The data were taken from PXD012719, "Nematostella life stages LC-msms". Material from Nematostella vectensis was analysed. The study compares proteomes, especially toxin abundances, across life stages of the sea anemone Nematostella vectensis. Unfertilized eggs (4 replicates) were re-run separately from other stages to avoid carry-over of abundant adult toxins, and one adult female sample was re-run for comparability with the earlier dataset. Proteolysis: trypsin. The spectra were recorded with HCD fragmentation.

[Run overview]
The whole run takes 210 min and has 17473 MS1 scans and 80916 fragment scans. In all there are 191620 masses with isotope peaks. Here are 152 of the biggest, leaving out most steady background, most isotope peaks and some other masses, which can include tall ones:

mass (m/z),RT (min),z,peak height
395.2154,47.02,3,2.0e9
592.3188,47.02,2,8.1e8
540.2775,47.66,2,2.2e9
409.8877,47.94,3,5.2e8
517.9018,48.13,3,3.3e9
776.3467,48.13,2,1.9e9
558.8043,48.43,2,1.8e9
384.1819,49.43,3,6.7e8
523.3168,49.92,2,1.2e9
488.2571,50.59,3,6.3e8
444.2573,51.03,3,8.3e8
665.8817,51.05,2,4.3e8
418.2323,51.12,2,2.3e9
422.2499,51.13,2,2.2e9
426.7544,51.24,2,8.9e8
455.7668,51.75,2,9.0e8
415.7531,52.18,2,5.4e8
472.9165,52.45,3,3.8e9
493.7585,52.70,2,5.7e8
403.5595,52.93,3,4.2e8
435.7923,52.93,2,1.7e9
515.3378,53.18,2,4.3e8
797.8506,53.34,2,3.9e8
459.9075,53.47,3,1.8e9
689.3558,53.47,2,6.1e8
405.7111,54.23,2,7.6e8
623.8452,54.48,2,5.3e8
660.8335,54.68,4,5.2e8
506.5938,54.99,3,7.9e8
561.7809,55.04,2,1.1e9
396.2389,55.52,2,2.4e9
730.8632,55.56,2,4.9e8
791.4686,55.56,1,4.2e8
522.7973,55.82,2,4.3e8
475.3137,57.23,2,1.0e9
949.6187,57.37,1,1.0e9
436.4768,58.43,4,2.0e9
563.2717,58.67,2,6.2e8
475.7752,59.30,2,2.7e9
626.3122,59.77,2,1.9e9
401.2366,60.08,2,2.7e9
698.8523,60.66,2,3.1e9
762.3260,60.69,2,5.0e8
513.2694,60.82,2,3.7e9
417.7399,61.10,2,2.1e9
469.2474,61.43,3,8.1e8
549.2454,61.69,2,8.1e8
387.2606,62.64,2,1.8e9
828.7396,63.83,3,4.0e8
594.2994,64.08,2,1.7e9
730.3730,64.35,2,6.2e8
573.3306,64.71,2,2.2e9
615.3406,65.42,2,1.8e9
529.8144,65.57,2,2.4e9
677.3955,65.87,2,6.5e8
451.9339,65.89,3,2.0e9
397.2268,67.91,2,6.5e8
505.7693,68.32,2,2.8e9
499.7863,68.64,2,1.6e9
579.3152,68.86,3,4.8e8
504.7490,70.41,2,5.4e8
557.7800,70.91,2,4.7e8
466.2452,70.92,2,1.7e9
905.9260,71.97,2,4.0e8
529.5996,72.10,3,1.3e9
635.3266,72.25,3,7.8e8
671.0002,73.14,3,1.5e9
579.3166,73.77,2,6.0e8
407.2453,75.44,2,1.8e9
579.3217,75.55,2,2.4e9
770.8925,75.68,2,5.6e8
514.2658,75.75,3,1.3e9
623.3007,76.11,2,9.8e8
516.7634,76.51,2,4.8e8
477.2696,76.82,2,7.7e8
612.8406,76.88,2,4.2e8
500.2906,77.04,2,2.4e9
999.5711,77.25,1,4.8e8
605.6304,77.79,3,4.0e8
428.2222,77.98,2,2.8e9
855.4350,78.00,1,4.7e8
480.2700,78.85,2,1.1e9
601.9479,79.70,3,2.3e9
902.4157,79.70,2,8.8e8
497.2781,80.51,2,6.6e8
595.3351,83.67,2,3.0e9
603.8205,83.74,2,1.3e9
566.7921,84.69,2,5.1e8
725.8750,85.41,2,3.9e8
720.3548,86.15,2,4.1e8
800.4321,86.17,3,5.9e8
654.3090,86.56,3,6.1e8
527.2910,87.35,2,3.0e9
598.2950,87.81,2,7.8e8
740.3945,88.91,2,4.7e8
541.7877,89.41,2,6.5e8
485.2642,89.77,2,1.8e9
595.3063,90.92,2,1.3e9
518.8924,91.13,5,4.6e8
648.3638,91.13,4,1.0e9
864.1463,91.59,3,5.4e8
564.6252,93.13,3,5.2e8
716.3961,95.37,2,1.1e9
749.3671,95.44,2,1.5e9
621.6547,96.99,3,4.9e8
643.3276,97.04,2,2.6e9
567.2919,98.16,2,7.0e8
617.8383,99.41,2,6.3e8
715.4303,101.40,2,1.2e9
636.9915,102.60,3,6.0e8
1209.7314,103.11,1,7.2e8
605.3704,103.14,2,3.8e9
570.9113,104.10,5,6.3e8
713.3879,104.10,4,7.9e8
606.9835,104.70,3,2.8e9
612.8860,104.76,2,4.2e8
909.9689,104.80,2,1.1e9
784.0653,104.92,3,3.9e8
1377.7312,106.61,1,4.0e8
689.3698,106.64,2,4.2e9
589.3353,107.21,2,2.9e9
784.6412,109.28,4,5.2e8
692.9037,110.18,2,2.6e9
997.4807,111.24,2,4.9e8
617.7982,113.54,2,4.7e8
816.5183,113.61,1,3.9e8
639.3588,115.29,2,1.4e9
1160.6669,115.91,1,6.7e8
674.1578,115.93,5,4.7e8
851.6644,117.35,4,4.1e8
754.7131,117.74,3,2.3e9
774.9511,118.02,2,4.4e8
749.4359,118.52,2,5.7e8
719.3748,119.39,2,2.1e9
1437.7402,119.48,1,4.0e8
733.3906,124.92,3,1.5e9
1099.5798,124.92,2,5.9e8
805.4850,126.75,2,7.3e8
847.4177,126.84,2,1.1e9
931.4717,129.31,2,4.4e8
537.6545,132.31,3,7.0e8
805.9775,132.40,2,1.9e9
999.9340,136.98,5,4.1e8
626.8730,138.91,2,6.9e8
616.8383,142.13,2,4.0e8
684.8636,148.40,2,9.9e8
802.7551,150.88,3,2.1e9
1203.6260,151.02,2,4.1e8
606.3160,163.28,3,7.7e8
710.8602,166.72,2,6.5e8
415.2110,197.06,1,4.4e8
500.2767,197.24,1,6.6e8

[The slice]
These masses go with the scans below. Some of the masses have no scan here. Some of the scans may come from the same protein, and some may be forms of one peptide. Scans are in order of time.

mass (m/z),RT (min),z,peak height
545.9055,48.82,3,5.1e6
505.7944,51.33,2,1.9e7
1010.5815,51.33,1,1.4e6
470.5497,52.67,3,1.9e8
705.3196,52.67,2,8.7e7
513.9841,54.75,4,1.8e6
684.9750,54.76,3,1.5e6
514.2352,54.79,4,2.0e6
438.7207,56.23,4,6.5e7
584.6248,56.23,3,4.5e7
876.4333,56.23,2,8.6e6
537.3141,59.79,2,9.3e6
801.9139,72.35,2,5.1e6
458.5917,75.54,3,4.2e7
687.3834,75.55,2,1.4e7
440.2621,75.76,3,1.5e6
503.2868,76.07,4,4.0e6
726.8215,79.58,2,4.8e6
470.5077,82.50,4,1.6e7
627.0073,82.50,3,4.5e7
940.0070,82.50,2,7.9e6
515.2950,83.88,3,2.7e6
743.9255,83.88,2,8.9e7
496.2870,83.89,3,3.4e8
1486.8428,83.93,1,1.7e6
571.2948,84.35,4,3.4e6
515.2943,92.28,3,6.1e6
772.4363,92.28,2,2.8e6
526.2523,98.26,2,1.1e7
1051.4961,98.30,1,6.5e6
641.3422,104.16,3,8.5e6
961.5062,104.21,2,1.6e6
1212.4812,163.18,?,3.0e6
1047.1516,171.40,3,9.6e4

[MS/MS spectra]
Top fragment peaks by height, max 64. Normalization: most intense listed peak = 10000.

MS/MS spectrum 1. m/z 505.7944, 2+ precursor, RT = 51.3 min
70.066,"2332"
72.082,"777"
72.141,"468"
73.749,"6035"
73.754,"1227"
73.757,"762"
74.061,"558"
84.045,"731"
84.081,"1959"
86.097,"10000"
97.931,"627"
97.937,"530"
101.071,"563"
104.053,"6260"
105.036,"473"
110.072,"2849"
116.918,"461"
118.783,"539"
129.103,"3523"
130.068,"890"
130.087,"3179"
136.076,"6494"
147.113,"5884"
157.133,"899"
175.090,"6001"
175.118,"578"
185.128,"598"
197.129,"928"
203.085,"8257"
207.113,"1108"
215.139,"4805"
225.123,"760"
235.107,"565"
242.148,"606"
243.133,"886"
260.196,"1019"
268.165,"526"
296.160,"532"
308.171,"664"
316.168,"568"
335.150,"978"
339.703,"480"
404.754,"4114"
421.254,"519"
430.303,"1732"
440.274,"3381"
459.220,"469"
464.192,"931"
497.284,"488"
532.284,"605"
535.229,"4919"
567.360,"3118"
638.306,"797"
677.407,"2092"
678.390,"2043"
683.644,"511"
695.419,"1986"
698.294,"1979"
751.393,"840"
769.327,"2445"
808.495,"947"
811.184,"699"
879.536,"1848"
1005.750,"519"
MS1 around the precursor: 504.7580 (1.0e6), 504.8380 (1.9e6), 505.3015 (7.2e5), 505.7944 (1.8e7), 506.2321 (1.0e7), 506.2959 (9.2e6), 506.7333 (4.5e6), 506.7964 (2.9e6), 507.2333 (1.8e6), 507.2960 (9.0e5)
Peak labels: Imm-Q-NH3 84.045 | Imm-K-NH3 84.081 | Imm-L/I 86.097 | Imm-Q 101.071 | Imm-M 104.053 | Imm-H 110.072 | y1-H2O 129.103 | y1-NH3 130.087 | y1 147.113 | internal-AI-CO 157.133 | a2 175.090 | internal-AI 185.128 | b2 203.085 | internal-IQ 242.148 | y2 260.196 | internal-HGL 308.171 | b3 316.168 | y6-NH3(2+) 339.703 | y7(2+) 404.754 | internal-HGLI 421.254 | y4 430.303 | y8(2+) 440.274 | precursor-NH3(2+) 497.284 | y5 567.360 | b6 638.306 | y6-NH3 678.390 | y6 695.419 | b7 751.393 | y7 808.495 | y8 879.536
Leading candidate: MAIQHGLIK (confident)

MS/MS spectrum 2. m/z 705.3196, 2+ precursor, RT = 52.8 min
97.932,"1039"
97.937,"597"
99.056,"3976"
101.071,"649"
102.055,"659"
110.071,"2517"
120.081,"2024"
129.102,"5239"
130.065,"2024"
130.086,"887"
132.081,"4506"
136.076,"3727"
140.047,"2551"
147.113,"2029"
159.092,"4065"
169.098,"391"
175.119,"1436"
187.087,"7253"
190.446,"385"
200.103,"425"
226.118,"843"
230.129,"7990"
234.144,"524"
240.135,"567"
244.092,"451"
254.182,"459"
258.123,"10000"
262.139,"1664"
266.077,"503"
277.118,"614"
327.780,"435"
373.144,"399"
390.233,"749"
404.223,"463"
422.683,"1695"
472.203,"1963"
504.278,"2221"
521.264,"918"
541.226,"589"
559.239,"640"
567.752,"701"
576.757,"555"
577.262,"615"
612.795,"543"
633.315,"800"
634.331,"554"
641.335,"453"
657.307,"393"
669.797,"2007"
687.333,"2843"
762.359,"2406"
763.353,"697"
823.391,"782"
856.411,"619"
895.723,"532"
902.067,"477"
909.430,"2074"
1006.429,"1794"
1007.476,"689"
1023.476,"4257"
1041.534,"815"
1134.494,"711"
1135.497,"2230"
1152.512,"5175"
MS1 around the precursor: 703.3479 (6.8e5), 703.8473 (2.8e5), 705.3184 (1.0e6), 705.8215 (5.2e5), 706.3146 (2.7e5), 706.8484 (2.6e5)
Peak labels: Imm-E 102.055 | Imm-F 120.081 | y1-H2O 129.102 | y1-NH3 130.086 | y1 147.113 | Imm-W 159.092 | a2 230.129 | internal-EN 244.092 | b2 258.123 | y2 262.139 | internal-FE 277.118 | y3 390.233 | y4 504.278 | y9-H2O(2+) 567.752 | y9(2+) 576.757 | y9(2+)+i 577.262 | y5 633.315 | y10(2+) 669.797 | y6 762.359 | y7 909.430 | y8 1023.476 | y9-H2O 1134.494 | y9-NH3 1135.497 | y9 1152.512
Leading candidate: AWENFEENKDK (confident)

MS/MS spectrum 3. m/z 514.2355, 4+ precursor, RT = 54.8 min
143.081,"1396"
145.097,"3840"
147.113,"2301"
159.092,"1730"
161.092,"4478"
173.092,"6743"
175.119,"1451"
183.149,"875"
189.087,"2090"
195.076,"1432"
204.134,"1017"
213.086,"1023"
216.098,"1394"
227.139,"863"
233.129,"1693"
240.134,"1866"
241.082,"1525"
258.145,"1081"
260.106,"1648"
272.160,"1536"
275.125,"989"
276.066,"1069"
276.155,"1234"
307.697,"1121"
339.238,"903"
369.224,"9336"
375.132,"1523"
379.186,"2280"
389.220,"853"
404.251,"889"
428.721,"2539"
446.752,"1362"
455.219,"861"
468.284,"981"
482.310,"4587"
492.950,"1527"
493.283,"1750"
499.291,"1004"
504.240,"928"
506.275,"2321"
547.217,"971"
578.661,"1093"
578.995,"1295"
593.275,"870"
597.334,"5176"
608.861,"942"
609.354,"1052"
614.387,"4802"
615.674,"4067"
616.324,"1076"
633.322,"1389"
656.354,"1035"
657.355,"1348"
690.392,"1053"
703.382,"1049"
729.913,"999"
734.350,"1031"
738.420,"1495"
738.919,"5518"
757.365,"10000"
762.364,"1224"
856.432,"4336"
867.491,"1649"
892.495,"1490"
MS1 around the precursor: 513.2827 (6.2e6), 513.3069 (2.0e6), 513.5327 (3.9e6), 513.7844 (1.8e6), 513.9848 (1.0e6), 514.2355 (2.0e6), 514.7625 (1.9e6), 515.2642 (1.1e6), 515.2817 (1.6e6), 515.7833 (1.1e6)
Peak labels: y1 147.113 | Imm-W 159.092 | b2-H2O 241.082 | y7(2+) 455.219 | y5 633.322 | y6 762.364
Leading candidate: EEQEKAWENFEENKDK via the M+1 peak (leaning)

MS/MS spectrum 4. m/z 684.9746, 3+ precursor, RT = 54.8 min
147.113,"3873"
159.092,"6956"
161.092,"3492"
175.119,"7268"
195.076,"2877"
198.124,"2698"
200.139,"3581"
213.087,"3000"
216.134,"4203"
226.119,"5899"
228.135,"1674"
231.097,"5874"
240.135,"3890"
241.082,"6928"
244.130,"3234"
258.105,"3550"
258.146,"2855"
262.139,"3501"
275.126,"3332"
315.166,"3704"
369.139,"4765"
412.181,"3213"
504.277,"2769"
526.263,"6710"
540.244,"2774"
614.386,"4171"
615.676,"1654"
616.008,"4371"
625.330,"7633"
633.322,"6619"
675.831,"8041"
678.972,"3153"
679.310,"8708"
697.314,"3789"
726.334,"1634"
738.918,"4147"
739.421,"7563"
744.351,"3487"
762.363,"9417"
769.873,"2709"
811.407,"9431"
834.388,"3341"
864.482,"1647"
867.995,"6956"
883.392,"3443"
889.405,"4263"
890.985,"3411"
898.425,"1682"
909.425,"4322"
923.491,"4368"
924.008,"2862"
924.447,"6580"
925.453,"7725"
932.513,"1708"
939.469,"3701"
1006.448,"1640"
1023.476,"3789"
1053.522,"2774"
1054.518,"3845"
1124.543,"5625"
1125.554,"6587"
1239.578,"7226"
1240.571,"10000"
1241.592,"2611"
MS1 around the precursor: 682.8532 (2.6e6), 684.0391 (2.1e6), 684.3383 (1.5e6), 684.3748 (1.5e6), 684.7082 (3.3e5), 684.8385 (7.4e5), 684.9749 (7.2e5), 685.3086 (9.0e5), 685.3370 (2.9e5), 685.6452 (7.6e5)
Relative to scan 2, the neutral mass is about 643.28 Da heavier. The peaks in common include scan 2's y1, y2, y4, y5, y6, y7 and y8.
Peak labels: y1 147.113 | Imm-W 159.092 | a2 231.097 | b2-H2O 241.082 | y2-H2O 244.130 | y2 262.139 | b3-H2O 369.139 | y4 504.277 | y5 633.322 | precursor-H2O(3+) 678.972 | b6-H2O 697.314 | y6-H2O 744.351 | y6 762.363 | b7-H2O 883.392 | y14-NH3(2+) 889.405 | y7 909.425 | y8-NH3 1006.448 | y8 1023.476
Leading candidate: EEQEKAWENFEENKDK (fairly confident)

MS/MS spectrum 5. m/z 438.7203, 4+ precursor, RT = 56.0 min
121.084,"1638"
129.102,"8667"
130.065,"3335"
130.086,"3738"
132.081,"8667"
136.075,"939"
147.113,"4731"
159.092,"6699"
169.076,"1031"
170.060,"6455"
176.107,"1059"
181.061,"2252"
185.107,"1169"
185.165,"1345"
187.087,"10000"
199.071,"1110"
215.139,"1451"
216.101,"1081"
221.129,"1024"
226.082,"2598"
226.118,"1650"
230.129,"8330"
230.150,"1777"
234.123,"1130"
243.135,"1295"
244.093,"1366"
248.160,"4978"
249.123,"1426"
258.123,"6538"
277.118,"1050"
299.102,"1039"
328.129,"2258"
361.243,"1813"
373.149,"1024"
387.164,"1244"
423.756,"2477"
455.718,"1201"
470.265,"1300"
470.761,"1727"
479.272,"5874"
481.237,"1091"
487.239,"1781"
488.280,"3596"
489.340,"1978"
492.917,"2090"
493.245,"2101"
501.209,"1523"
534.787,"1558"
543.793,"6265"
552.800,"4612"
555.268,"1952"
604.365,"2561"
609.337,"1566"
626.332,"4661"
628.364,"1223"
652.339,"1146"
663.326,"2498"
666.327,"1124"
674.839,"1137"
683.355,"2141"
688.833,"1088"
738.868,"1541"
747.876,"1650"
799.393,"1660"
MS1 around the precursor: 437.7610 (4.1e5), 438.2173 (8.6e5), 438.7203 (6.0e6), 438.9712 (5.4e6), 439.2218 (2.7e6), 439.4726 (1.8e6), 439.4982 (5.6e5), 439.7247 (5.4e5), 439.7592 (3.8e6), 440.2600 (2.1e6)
Relative to scan 2, this peptide measures about 342.23 Da heavier. The peaks in common include scan 2's b2 and y1. Moved by the same mass, divided by the ion's charge: that scan's y2 to 604.365 (y5 here), y9(2+) to 747.876 (y12(2+) here).
Peak labels: y1-H2O 129.102 | y1-NH3 130.086 | y1 147.113 | Imm-W 159.092 | internal-LT 215.139 | internal-EN-H2O 226.082 | a2 230.129 | y2-H2O 230.150 | internal-EN 244.093 | y2 248.160 | internal-FE-CO 249.123 | b2 258.123 | internal-FE 277.118 | y3 361.243 | b3 387.164 | y7(2+) 423.756 | y8-H2O(2+) 479.272 | y8(2+) 488.280 | y4 489.340 | b4 501.209 | y9-H2O(2+) 543.793 | y9(2+) 552.800 | y5 604.365 | y10(2+) 626.332 | y11-NH3(2+) 674.839 | y11(2+) 683.355 | y12-H2O(2+) 738.868 | y12(2+) 747.876
Leading candidate: AWENFEENKDKLTK (confident)

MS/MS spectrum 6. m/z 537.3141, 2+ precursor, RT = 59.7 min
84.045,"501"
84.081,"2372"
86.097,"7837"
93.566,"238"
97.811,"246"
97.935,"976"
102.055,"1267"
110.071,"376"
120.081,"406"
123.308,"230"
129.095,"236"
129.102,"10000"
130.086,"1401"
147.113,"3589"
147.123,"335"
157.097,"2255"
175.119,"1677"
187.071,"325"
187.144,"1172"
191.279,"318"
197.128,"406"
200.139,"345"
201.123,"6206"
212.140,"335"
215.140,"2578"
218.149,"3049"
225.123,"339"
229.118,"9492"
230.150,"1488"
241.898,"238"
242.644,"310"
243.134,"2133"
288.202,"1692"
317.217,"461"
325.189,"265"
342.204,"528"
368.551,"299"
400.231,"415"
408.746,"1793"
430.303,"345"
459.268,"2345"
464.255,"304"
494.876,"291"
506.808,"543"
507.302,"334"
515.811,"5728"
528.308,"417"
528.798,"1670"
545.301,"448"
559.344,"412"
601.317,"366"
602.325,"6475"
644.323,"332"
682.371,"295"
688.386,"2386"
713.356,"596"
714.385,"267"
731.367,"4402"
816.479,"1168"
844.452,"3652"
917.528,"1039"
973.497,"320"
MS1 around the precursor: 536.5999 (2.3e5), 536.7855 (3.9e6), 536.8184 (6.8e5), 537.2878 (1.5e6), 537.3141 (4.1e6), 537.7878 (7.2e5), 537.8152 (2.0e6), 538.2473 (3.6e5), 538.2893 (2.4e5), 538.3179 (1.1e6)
Peak labels: Imm-E-H2O 84.045 | Imm-K-NH3 84.081 | Imm-L/I 86.097 | Imm-E 102.055 | a1 129.102 | y1-NH3 130.086 | y1 147.113 | b1 157.097 | y2-H2O 200.139 | y2-NH3 201.123 | internal-EI-CO 215.140 | y2 218.149 | internal-EI-H2O 225.123 | a2 230.150 | internal-EI 243.134 | y3 317.217 | internal-EIV 342.204 | y7-NH3(2+) 400.231 | y7(2+) 408.746 | y4 430.303 | y8(2+) 459.268 | b8(2+) 464.255 | precursor-H2O(2+) 528.308 | precursor-NH3(2+) 528.798 | y5 559.344 | b5 644.323 | y6 688.386 | y7 816.479 | y8 917.528
Leading candidate: (+43.01)-LTKEEIVAK (fairly confident)

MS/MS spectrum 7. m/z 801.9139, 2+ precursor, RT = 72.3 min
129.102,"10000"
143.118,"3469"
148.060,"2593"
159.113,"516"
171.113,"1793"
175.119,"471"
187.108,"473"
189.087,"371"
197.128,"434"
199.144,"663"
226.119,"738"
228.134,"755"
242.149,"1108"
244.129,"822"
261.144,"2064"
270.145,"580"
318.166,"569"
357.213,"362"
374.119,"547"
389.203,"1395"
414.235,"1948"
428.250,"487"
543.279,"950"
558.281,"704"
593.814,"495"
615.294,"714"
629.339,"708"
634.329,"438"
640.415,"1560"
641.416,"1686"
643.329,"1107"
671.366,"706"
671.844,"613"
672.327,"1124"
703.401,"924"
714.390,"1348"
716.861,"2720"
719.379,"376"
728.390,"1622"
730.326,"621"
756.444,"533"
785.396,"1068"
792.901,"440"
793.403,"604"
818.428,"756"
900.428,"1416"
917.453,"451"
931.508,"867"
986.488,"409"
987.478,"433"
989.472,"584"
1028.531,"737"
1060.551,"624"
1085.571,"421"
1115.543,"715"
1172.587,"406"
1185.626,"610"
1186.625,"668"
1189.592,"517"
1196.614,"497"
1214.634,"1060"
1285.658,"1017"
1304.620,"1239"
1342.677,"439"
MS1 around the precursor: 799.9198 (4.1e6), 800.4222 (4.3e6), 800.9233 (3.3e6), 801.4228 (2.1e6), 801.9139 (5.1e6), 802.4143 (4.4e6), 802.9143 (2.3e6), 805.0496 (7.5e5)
Peak labels: a2 143.118 | y1 148.060 | internal-SV-CO 159.113 | b2 171.113 | internal-SV 187.108 | internal-VAG 228.134 | internal-AGL 242.149 | internal-KD 244.129 | y2 261.144 | y3 318.166 | internal-IKD 357.213 | internal-DEE 374.119 | y4 389.203 | b4 414.235 | b5 543.279 | b10(2+) 558.281 | b12-H2O(2+) 634.329 | b12(2+) 643.329 | b13(2+) 671.844 | b6 672.327 | y7 703.401 | y13(2+) 716.861 | b14-H2O(2+) 719.379 | b14(2+) 728.390 | b7 785.396 | precursor-H2O(2+) 792.901 | precursor-NH3(2+) 793.403 | y8 818.428 | b8 900.428 | y9 931.508 | b9 1028.531 | y10 1060.551 | b10 1115.543 | a11 1186.625 | y11 1189.592 | b11-H2O 1196.614 | b11 1214.634 | b12 1285.658 | y12 1304.620 | b13 1342.677
Leading candidate: GIKDEELDKSVAGLE (confident)

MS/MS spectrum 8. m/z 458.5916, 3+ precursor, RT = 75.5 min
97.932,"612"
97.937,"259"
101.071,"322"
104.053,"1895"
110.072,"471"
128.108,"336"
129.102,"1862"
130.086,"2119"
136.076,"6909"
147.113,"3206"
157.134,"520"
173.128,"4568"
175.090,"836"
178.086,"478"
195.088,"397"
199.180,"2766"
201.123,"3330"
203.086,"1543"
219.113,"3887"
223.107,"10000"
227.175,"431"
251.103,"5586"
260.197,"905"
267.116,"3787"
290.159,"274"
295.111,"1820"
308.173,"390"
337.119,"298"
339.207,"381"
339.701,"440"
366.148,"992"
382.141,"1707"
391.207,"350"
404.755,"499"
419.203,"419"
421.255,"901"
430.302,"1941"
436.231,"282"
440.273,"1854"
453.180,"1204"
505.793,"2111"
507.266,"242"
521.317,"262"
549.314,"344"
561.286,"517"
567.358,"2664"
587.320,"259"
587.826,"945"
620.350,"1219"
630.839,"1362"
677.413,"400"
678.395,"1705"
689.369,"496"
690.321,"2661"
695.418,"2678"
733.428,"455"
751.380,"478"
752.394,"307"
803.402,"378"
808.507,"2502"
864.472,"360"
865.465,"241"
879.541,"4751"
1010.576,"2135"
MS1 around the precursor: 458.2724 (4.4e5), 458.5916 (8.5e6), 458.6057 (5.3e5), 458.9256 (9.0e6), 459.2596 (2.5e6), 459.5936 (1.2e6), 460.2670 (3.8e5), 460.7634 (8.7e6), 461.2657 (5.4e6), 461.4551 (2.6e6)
Relative to scan 1, this peptide measures about 363.18 Da heavier. Recurring here: scan 1's y2, y4, y5, y6, y7, y7(2+), y8 and y8(2+).
Peak labels: Imm-Q 101.071 | Imm-M 104.053 | Imm-H 110.072 | y1-H2O 129.102 | y1-NH3 130.086 | Imm-Y 136.076 | y1 147.113 | a2 173.128 | internal-MA-CO 175.090 | internal-HG 195.088 | internal-LI-CO 199.180 | b2 201.123 | internal-MA 203.086 | internal-SY-CO 223.107 | internal-LI 227.175 | internal-SY 251.103 | y2 260.197 | internal-YM-CO 267.116 | internal-YM 295.111 | internal-HGL 308.173 | y6-NH3(2+) 339.701 | internal-YMA 366.148 | internal-SYM 382.141 | y7(2+) 404.755 | internal-HGLI 421.255 | y4 430.302 | internal-IQHG 436.231 | y8(2+) 440.273 | internal-SYMA 453.180 | y9(2+) 505.793 | y5 567.358 | y10(2+) 587.320 | y11(2+) 630.839 | y6-NH3 678.395 | y6 695.418 | y7 808.507 | y8 879.541 | y9 1010.576
Leading candidate: ISYMAIQHGLIK (confident)

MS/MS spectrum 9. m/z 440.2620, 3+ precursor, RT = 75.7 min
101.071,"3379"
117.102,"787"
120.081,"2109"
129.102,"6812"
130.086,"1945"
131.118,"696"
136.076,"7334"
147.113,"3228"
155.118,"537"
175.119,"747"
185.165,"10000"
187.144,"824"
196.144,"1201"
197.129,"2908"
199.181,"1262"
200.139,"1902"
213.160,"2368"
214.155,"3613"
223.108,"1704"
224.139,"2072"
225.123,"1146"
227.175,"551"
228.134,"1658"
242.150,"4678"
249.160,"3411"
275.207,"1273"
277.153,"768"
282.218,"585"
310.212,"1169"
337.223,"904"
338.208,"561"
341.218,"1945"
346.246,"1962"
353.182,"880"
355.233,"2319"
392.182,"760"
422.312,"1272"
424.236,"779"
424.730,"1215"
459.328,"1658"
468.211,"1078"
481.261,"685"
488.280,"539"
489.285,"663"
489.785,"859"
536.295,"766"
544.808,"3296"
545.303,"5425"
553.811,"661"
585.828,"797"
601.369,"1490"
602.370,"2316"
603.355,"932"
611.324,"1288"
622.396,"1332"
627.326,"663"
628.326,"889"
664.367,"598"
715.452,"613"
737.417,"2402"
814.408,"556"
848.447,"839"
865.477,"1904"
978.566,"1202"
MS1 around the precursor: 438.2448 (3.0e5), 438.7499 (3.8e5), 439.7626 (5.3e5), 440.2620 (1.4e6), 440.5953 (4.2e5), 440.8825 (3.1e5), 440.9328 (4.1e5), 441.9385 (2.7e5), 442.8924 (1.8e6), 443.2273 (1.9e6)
Peak labels: Imm-Q 101.071 | y1-H2O 129.102 | y1-NH3 130.086 | Imm-Y 136.076 | y1 147.113 | a2 185.165 | internal-AK 200.139 | b2 213.160 | internal-QL-CO 214.155 | internal-VQ 228.134 | internal-QL 242.150 | internal-YL-CO 249.160 | y2 275.207 | internal-YL 277.153 | b3 341.218 | y3 346.246 | internal-DYL 392.182 | y7-H2O(2+) 424.236 | y7-NH3(2+) 424.730 | y4 459.328 | y8(2+) 489.785 | y9-H2O(2+) 544.808 | y9-NH3(2+) 545.303 | y9(2+) 553.811 | y10(2+) 603.355 | y5 622.396 | y6 737.417 | y7-NH3 848.447 | y7 865.477 | y8 978.566
Leading candidate: LVQLQDYLAKK (confident)

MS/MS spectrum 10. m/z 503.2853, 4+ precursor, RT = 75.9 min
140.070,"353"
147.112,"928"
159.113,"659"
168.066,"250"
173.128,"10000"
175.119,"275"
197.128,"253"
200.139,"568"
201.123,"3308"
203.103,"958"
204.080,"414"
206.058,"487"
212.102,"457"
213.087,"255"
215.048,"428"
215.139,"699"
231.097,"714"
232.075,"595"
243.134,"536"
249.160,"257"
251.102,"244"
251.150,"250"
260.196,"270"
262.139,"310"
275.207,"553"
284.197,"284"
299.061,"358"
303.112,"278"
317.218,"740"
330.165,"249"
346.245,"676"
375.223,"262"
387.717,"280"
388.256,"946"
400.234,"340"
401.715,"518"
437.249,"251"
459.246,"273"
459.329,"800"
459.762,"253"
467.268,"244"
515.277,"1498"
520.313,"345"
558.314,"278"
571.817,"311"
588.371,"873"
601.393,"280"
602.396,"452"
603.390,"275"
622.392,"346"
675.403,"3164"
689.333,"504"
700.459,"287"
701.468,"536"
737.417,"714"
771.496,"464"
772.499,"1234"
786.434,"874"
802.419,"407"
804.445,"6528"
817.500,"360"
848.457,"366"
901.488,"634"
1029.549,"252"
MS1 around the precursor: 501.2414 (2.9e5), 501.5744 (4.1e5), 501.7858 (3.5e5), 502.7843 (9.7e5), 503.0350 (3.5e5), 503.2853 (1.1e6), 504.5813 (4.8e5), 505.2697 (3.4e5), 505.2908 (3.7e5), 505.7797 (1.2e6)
Peak labels: y1 147.112 | a2 203.103 | b2-H2O 213.087 | b2 231.097 | y2 275.207 | y3 346.245 | b7(2+) 401.715 | internal-IHAH 459.246 | y4 459.329 | b9(2+) 515.277 | b10(2+) 571.817 | y5 622.392 | b6 689.333 | y6 737.417 | b7 802.419 | y7-NH3 848.457 | b8 901.488 | b9 1029.549
Leading candidate: TEIHAHLVQLQDYLAKK via the M+3 peak (confident)

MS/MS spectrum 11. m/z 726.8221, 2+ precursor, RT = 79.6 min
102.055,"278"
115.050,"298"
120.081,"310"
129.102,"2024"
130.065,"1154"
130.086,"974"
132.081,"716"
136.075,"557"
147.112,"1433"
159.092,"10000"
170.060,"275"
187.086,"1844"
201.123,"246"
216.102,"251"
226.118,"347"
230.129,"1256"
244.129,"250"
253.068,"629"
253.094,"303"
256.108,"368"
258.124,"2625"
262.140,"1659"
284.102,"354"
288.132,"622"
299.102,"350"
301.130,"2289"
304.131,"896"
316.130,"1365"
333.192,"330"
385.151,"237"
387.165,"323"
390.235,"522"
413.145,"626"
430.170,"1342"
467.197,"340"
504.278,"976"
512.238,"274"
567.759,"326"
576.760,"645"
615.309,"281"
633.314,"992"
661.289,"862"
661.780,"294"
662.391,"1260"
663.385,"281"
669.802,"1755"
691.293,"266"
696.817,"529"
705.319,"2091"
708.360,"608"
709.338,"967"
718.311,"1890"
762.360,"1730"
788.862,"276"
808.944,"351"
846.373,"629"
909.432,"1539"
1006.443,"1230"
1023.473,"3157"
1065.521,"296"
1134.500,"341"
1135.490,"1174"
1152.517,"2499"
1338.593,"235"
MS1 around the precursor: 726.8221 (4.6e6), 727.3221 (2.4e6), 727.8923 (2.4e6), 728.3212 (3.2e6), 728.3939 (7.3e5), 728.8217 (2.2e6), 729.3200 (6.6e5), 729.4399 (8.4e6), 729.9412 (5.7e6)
Against scan 2, the neutral mass is about 43.00 Da heavier. Shared peaks include that scan's y4, y5, y6, y7, y8, y9, y9(2+) and y10(2+). Shifted by that mass: scan 2's b2 to 301.130.
Peak labels: Imm-E 102.055 | b1 115.050 | Imm-F 120.081 | y1-H2O 129.102 | y1-NH3 130.086 | y1 147.112 | Imm-W 159.092 | y2-H2O 244.129 | y2 262.140 | internal-WE-CO 288.132 | b2 301.130 | internal-WE 316.130 | y3 390.235 | b3 430.170 | y4 504.278 | y8(2+) 512.238 | y9-H2O(2+) 567.759 | y9(2+) 576.760 | y5-H2O 615.309 | y5 633.314 | y10-NH3(2+) 661.289 | y10(2+) 669.802 | precursor-NH3(2+) 718.311 | y6 762.360 | y7 909.432 | y8-NH3 1006.443 | y8 1023.473 | y9-H2O 1134.500 | y9-NH3 1135.490 | y9 1152.517 | y10 1338.593
Leading candidate: (+43.01)-AWENFEENKDK (leaning)

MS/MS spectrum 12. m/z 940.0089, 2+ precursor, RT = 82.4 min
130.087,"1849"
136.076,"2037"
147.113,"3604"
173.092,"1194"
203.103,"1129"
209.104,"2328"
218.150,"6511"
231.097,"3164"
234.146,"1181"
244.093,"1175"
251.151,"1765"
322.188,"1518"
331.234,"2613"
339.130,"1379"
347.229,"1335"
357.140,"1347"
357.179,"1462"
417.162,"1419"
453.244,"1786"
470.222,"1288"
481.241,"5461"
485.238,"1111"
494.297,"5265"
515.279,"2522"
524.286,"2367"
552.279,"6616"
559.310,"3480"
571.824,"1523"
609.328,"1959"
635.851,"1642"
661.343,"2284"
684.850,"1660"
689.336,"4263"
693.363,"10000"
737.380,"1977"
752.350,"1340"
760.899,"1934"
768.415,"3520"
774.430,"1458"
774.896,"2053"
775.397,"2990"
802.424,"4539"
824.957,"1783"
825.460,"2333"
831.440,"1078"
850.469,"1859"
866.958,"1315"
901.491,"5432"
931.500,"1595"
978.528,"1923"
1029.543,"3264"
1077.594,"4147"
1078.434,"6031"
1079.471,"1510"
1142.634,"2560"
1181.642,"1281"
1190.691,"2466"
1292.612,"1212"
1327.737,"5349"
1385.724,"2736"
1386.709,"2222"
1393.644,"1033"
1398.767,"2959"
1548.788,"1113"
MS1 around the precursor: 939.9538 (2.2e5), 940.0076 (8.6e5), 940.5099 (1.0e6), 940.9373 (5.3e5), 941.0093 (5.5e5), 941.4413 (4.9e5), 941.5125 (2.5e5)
Peak labels: y1-NH3 130.087 | Imm-Y 136.076 | y1 147.113 | a2 203.103 | internal-HA 209.104 | y2 218.150 | b2 231.097 | internal-QD 244.093 | internal-IH 251.151 | internal-IHA 322.188 | y3 331.234 | internal-LQD 357.179 | a4 453.244 | b4 481.241 | internal-QLQD 485.238 | y4 494.297 | b9(2+) 515.279 | a5 524.286 | b5 552.279 | b10(2+) 571.824 | y5 609.328 | b11(2+) 635.851 | a6 661.343 | b12-NH3(2+) 684.850 | b6 689.336 | b12(2+) 693.363 | y6 737.380 | y13(2+) 768.415 | a7 774.430 | b13(2+) 774.896 | b13(2+)+i 775.397 | b7 802.424 | y14(2+) 824.957 | y14(2+)+i 825.460 | b14(2+) 831.440 | y7 850.469 | b15(2+) 866.958 | b8 901.491 | precursor-NH3(2+) 931.500 | y8 978.528 | b9 1029.543 | y9 1077.594 | b10 1142.634 | y10 1190.691 | y11 1327.737 | b12 1385.724 | y12 1398.767 | b13 1548.788
Leading candidate: TEIHAHLVQLQDYLAK (confident)

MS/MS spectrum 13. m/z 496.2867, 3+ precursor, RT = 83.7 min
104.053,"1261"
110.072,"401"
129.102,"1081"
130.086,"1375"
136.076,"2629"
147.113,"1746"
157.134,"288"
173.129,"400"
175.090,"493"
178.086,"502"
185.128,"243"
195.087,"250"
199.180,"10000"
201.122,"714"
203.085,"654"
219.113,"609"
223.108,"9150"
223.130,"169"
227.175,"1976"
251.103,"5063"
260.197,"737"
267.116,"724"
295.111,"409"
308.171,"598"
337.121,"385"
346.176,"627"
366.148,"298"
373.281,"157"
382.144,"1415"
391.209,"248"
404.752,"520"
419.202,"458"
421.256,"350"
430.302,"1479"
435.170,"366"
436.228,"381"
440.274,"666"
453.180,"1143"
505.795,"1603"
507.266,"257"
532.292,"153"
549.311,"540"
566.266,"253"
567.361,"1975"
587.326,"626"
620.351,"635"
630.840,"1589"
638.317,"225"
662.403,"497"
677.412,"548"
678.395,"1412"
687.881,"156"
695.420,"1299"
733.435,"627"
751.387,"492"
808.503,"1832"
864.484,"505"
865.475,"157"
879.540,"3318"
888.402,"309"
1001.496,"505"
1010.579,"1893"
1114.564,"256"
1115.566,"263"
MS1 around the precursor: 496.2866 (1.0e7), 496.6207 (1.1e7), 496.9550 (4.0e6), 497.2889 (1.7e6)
Relative to scan 8, this peptide measures about 113.09 Da heavier. Recurring here: that scan's y7, y7(2+), y8, y8(2+), y9, y9(2+), y10(2+) and y11(2+).
Peak labels: Imm-M 104.053 | Imm-H 110.072 | y1-H2O 129.102 | y1-NH3 130.086 | Imm-Y 136.076 | y1 147.113 | internal-AI-CO 157.134 | internal-IS-CO 173.129 | internal-MA-CO 175.090 | internal-AI 185.128 | internal-HG 195.087 | a2 199.180 | internal-IS 201.122 | internal-MA 203.085 | internal-SY-CO 223.108 | b2 227.175 | internal-SY 251.103 | y2 260.197 | internal-YM-CO 267.116 | internal-YM 295.111 | internal-HGL 308.171 | internal-YMA 366.148 | y3 373.281 | internal-SYM 382.144 | y7(2+) 404.752 | internal-HGLI 421.256 | y4 430.302 | internal-IQHG 436.228 | y8(2+) 440.274 | internal-SYMA 453.180 | y9(2+) 505.795 | y5 567.361 | y10(2+) 587.326 | y11(2+) 630.840 | y6-NH3 678.395 | y6 695.420 | y7 808.503 | y8 879.540 | y9 1010.579 | b10 1114.564 | b10+i 1115.566
Leading candidate: IISYMAIQHGLIK (confident)

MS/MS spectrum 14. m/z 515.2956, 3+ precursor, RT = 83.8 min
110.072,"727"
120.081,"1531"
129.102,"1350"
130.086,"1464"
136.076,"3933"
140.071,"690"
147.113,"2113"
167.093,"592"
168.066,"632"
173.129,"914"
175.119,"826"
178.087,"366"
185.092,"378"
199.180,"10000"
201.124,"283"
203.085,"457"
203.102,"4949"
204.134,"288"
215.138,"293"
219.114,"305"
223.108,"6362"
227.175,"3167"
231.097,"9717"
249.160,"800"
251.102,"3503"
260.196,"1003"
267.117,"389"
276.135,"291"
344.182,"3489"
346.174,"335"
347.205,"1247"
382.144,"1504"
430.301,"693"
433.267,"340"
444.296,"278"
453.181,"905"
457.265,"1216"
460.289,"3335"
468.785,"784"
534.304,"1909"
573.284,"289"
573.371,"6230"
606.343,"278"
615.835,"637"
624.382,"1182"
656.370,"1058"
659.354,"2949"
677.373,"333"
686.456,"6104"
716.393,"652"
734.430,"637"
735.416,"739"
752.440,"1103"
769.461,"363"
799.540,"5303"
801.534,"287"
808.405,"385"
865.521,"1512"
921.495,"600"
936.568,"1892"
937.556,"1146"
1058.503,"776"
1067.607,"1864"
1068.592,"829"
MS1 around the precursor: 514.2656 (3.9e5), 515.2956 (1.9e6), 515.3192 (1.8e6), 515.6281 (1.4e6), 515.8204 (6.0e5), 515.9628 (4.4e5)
Relative to scan 13, the neutral mass is about 57.03 Da heavier. Shared peaks include scan 13's b2, y1, y2 and y4. Moved by the same mass, divided by the ion's charge: that scan's y5 to 624.382, y6 to 752.440, y7 to 865.521, y7(2+) to 433.267, y8 to 936.568.
Peak labels: Imm-H 110.072 | y1-H2O 129.102 | y1-NH3 130.086 | Imm-Y 136.076 | y1 147.113 | a2 199.180 | b2 227.175 | y2 260.196 | internal-SYM 382.144 | y4 430.301 | y7(2+) 433.267 | internal-SYMA 453.181 | y8(2+) 468.785 | y9(2+) 534.304 | y10(2+) 615.835 | y5 624.382 | y11(2+) 659.354 | y6-NH3 735.416 | y6 752.440 | y7 865.521 | y8 936.568 | y9 1067.607
Leading candidate: IISYMAIQH(+57.02)GLIK (leaning)

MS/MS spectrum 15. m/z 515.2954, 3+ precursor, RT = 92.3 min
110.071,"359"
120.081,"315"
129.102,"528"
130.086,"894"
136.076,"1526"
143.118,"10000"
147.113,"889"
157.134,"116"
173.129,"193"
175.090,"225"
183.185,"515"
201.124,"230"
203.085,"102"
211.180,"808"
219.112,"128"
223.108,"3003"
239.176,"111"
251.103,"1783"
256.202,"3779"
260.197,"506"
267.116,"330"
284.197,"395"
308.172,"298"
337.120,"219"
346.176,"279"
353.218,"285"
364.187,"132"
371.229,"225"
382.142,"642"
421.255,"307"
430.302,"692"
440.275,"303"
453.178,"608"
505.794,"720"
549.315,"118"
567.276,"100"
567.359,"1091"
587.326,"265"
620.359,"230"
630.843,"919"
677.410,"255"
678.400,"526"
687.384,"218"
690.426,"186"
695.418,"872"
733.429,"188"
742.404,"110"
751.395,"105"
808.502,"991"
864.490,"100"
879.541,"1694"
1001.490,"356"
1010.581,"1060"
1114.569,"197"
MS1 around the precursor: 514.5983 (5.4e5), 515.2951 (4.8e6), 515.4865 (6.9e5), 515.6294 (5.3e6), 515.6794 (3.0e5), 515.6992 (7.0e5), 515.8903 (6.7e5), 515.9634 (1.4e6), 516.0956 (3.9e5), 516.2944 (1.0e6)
Compared with scan 13, the neutral mass is about 57.03 Da heavier. The peaks in common include scan 13's y6, y7, y8, y8(2+), y9, y9(2+), y10(2+) and y11(2+). Moved by the same mass: scan 13's b2 to 284.197.
Peak labels: Imm-H 110.071 | y1-H2O 129.102 | y1-NH3 130.086 | Imm-Y 136.076 | a1 143.118 | y1 147.113 | internal-IS-CO 173.129 | internal-MA-CO 175.090 | internal-IS 201.124 | internal-MA 203.085 | internal-SY-CO 223.108 | internal-SY 251.103 | a2 256.202 | y2 260.197 | b2 284.197 | internal-HGL 308.172 | internal-ISY-H2O 346.176 | b3-H2O 353.218 | internal-ISY 364.187 | b3 371.229 | internal-SYM 382.142 | internal-HGLI 421.255 | y4 430.302 | y8(2+) 440.275 | internal-SYMA 453.178 | y9(2+) 505.794 | y5 567.359 | y10(2+) 587.326 | y11(2+) 630.843 | y6-NH3 678.400 | y12(2+) 687.384 | y6 695.418 | y7 808.502 | y8 879.541 | y9 1010.581 | b9 1114.569
Leading candidate: (+57.02)-IISYMAIQHGLIK (fairly confident)

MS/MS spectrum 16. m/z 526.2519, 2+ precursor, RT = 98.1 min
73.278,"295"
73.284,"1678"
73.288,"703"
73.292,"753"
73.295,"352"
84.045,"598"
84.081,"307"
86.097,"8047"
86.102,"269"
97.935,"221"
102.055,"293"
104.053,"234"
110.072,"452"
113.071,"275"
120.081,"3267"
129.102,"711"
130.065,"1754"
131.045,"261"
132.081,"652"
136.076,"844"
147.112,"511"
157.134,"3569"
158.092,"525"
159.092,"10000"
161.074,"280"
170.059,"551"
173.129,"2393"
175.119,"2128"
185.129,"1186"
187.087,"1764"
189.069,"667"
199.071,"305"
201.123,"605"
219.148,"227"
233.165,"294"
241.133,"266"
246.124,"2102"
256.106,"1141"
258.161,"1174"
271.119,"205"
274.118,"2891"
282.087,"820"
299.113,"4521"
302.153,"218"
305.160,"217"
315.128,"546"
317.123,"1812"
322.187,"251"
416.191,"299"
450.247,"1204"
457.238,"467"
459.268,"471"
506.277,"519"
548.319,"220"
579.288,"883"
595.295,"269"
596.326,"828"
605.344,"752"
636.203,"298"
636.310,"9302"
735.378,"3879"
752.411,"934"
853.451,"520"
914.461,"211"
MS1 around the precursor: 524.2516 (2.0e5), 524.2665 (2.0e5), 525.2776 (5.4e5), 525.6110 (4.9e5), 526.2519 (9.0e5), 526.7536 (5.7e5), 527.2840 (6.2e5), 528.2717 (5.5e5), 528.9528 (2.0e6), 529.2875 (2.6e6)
Peak labels: Imm-E-H2O 84.045 | Imm-E 102.055 | Imm-F 120.081 | b1 131.045 | y1-NH3 158.092 | Imm-W 159.092 | y1 175.119 | b2-H2O 299.113 | y2-NH3 305.160 | internal-GEQ 315.128 | b2 317.123 | y2 322.187 | b3 416.191 | y3 450.247 | y4 579.288 | y5 636.310 | y6 735.378
Leading candidate: (+43.01)-SWVGEQFR (fairly confident)

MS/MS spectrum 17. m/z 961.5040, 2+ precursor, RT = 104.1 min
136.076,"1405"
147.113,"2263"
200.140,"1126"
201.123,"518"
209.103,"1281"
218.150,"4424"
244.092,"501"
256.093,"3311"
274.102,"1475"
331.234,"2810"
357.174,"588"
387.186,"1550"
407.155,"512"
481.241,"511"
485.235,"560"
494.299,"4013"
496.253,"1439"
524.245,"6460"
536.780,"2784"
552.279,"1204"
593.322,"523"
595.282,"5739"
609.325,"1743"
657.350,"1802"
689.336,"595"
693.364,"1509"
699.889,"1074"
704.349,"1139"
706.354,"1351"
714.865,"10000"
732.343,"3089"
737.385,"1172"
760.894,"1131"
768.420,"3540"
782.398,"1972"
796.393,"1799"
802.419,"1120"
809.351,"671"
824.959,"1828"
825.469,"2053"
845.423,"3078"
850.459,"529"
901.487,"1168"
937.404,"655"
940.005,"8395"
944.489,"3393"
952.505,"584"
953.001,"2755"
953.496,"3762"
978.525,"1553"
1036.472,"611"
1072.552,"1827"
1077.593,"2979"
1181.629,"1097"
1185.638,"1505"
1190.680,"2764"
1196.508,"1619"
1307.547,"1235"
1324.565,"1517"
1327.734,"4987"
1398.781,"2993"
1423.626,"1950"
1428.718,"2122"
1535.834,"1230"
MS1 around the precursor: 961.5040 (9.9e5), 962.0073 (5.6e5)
Against scan 12, the neutral mass is about 42.99 Da heavier. The peaks in common include that scan's y7, y8, y9, y10, y11, y12, y13(2+) and y14(2+). Shifted by that mass: scan 12's b5 to 595.282, b6 to 732.343, b7 to 845.423, b8 to 944.489, b9 to 1072.552.
Peak labels: Imm-Y 136.076 | y1 147.113 | y2-H2O 200.140 | y2-NH3 201.123 | internal-HA 209.103 | y2 218.150 | internal-QD 244.092 | b2-H2O 256.093 | b2 274.102 | y3 331.234 | internal-LQD 357.174 | b3 387.186 | internal-QDY 407.155 | internal-QLQD 485.235 | y4 494.299 | a4 496.253 | b4 524.245 | b9(2+) 536.780 | b10(2+) 593.322 | b5 595.282 | y5 609.325 | b11(2+) 657.350 | y12(2+) 699.889 | a6 704.349 | b12-NH3(2+) 706.354 | b12(2+) 714.865 | b6 732.343 | y6 737.385 | y13(2+) 768.420 | b13(2+) 796.393 | y14(2+) 824.959 | b7 845.423 | y7 850.459 | b8 944.489 | precursor-H2O(2+) 952.505 | precursor-NH3(2+) 953.001 | precursor-NH3(2+)+i 953.496 | y8 978.525 | b9 1072.552 | y9 1077.593 | b10 1185.638 | y10 1190.680 | y11 1327.734 | y12 1398.781 | b12 1428.718 | y13 1535.834
Leading candidate: (+43.01)-TEIHAHLVQLQDYLAK (leaning)

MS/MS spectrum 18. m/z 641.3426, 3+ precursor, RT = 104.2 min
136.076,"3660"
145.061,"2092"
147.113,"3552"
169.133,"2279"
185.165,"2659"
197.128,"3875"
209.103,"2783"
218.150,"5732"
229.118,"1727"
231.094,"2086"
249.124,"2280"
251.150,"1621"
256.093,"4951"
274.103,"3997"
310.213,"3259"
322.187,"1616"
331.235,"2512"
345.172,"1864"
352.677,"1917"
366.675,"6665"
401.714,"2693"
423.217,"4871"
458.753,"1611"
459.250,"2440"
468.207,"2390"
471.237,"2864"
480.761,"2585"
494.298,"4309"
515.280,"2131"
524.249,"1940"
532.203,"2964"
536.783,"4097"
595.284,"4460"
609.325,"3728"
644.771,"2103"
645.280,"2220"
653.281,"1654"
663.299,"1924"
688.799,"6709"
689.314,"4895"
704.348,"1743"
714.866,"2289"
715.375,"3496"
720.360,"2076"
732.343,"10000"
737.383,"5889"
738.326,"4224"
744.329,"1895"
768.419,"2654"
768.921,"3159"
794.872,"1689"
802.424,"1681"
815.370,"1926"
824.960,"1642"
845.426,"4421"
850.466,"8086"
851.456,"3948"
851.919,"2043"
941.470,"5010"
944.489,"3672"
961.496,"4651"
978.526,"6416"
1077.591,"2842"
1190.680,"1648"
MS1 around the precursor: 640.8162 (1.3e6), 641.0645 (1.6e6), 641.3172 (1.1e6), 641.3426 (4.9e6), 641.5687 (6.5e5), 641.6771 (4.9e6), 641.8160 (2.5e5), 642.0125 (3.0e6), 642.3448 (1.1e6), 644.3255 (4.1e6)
Compared with scan 12, the neutral mass is about 43.00 Da heavier. Shared peaks include that scan's y5, y6, y7, y8, y9, y10, y13(2+) and y14(2+). Moved by the same mass: scan 12's b2 to 274.103, b4 to 524.249, b5 to 595.284, b6 to 732.343, b7 to 845.426.
Peak labels: Imm-Y 136.076 | b1 145.061 | y1 147.113 | internal-HA 209.103 | y2 218.150 | internal-IH 251.150 | b2-H2O 256.093 | b2 274.103 | internal-IHA 322.187 | y3 331.235 | b6(2+) 366.675 | b7(2+) 423.217 | internal-IHAH 459.250 | y8-H2O(2+) 480.761 | y4 494.298 | b4 524.249 | b9(2+) 536.783 | b5 595.284 | y5 609.325 | a6 704.348 | b12(2+) 714.866 | y6-NH3 720.360 | b6 732.343 | y6 737.383 | y13(2+) 768.419 | y13(2+)+i 768.921 | y14(2+) 824.960 | b7 845.426 | y7 850.466 | b8 944.489 | y8-NH3 961.496 | y8 978.526 | y9 1077.591 | y10 1190.680
Leading candidate: (+43.01)-TEIHAHLVQLQDYLAK (fairly confident)

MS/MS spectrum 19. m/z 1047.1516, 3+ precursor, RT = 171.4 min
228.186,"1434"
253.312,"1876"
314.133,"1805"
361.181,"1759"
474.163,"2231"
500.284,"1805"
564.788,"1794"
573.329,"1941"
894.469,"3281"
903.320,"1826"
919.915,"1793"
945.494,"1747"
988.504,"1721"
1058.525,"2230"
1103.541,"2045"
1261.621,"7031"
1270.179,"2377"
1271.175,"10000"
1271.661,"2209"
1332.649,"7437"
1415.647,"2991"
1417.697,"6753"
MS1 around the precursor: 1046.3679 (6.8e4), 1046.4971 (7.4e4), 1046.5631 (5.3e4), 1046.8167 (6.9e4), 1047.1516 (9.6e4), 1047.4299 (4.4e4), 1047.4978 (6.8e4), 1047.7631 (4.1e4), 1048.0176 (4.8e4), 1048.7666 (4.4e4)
Peak labels: b3 314.133 | b4 474.163 | y8 945.494 | y23(2+) 1332.649 | y11 1415.647
Leading candidate: TPDC(+57.02)PYSLFEGLAGTIC(+57.02)FYADLMRPDK via the M+2 peak (tentative)

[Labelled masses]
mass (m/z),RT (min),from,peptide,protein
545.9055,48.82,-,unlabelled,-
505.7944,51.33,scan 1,MAIQHGLIK,Uncharacterized protein (A7SYQ0)
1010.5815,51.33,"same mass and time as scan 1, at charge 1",MAIQHGLIK,Uncharacterized protein (A7SYQ0)
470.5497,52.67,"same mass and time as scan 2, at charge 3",AWENFEENKDK,Uncharacterized protein (A7SYQ0)
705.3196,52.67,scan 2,AWENFEENKDK,Uncharacterized protein (A7SYQ0)
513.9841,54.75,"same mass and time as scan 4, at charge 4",EEQEKAWENFEENKDK,Uncharacterized protein (A7SYQ0)
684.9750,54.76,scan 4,EEQEKAWENFEENKDK,Uncharacterized protein (A7SYQ0)
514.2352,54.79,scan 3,EEQEKAWENFEENKDK via the M+1 peak (uncertain),"Uncharacterized protein (A7SYQ0), if the peptide is right"
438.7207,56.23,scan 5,AWENFEENKDKLTK,Uncharacterized protein (A7SYQ0)
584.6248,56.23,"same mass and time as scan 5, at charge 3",AWENFEENKDKLTK,Uncharacterized protein (A7SYQ0)
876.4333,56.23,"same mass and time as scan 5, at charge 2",AWENFEENKDKLTK,Uncharacterized protein (A7SYQ0)
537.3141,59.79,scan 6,(+43.01)-LTKEEIVAK,Uncharacterized protein (A7SYQ0)
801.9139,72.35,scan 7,GIKDEELDKSVAGLE,Uncharacterized protein (A7SYQ0)
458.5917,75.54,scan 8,ISYMAIQHGLIK,Uncharacterized protein (A7SYQ0)
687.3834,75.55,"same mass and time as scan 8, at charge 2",ISYMAIQHGLIK,Uncharacterized protein (A7SYQ0)
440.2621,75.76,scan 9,LVQLQDYLAKK,Uncharacterized protein (A7SYQ0)
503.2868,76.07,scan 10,TEIHAHLVQLQDYLAKK via the M+3 peak,Uncharacterized protein (A7SYQ0)
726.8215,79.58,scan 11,(+43.01)-AWENFEENKDK (uncertain),"Uncharacterized protein (A7SYQ0), if the peptide is right"
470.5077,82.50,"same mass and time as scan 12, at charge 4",TEIHAHLVQLQDYLAK,Uncharacterized protein (A7SYQ0)
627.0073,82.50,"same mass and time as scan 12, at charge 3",TEIHAHLVQLQDYLAK,Uncharacterized protein (A7SYQ0)
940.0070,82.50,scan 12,TEIHAHLVQLQDYLAK,Uncharacterized protein (A7SYQ0)
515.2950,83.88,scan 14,IISYMAIQH(+57.02)GLIK (uncertain),"Uncharacterized protein (A7SYQ0), if the peptide is right"
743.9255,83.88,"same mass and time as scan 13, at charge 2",IISYMAIQHGLIK,Uncharacterized protein (A7SYQ0)
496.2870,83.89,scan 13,IISYMAIQHGLIK,Uncharacterized protein (A7SYQ0)
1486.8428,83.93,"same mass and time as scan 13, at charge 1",IISYMAIQHGLIK,Uncharacterized protein (A7SYQ0)
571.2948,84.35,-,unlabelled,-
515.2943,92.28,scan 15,(+57.02)-IISYMAIQHGLIK,Uncharacterized protein (A7SYQ0)
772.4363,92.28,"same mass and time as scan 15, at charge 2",(+57.02)-IISYMAIQHGLIK,Uncharacterized protein (A7SYQ0)
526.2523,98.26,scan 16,(+43.01)-SWVGEQFR,Uncharacterized protein (A7SYQ0)
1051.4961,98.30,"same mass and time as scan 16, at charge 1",(+43.01)-SWVGEQFR,Uncharacterized protein (A7SYQ0)
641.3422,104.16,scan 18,(+43.01)-TEIHAHLVQLQDYLAK,Uncharacterized protein (A7SYQ0)
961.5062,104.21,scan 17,(+43.01)-TEIHAHLVQLQDYLAK (uncertain),"Uncharacterized protein (A7SYQ0), if the peptide is right"
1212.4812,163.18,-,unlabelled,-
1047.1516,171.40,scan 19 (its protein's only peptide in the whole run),TPDC(+57.02)PYSLFEGLAGTIC(+57.02)FYADLMRPDK via the M+2 peak (uncertain),"LanC-like protein 3 homolog (A7S2P7), if the peptide is right (rests on one peptide)"

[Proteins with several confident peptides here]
- Scans 1, 2, 4, 5, 6, 7, 8, 9, 10, 12, 13, 15, 16 and 18: 12 peptides of Uncharacterized protein (NEMVEDRAFT_v1g248130, A7SYQ0). These scans cover residues 74-94, 110-134 and 151-182 of its 182 residues. Scans 3, 11, 14 and 17 may belong here too.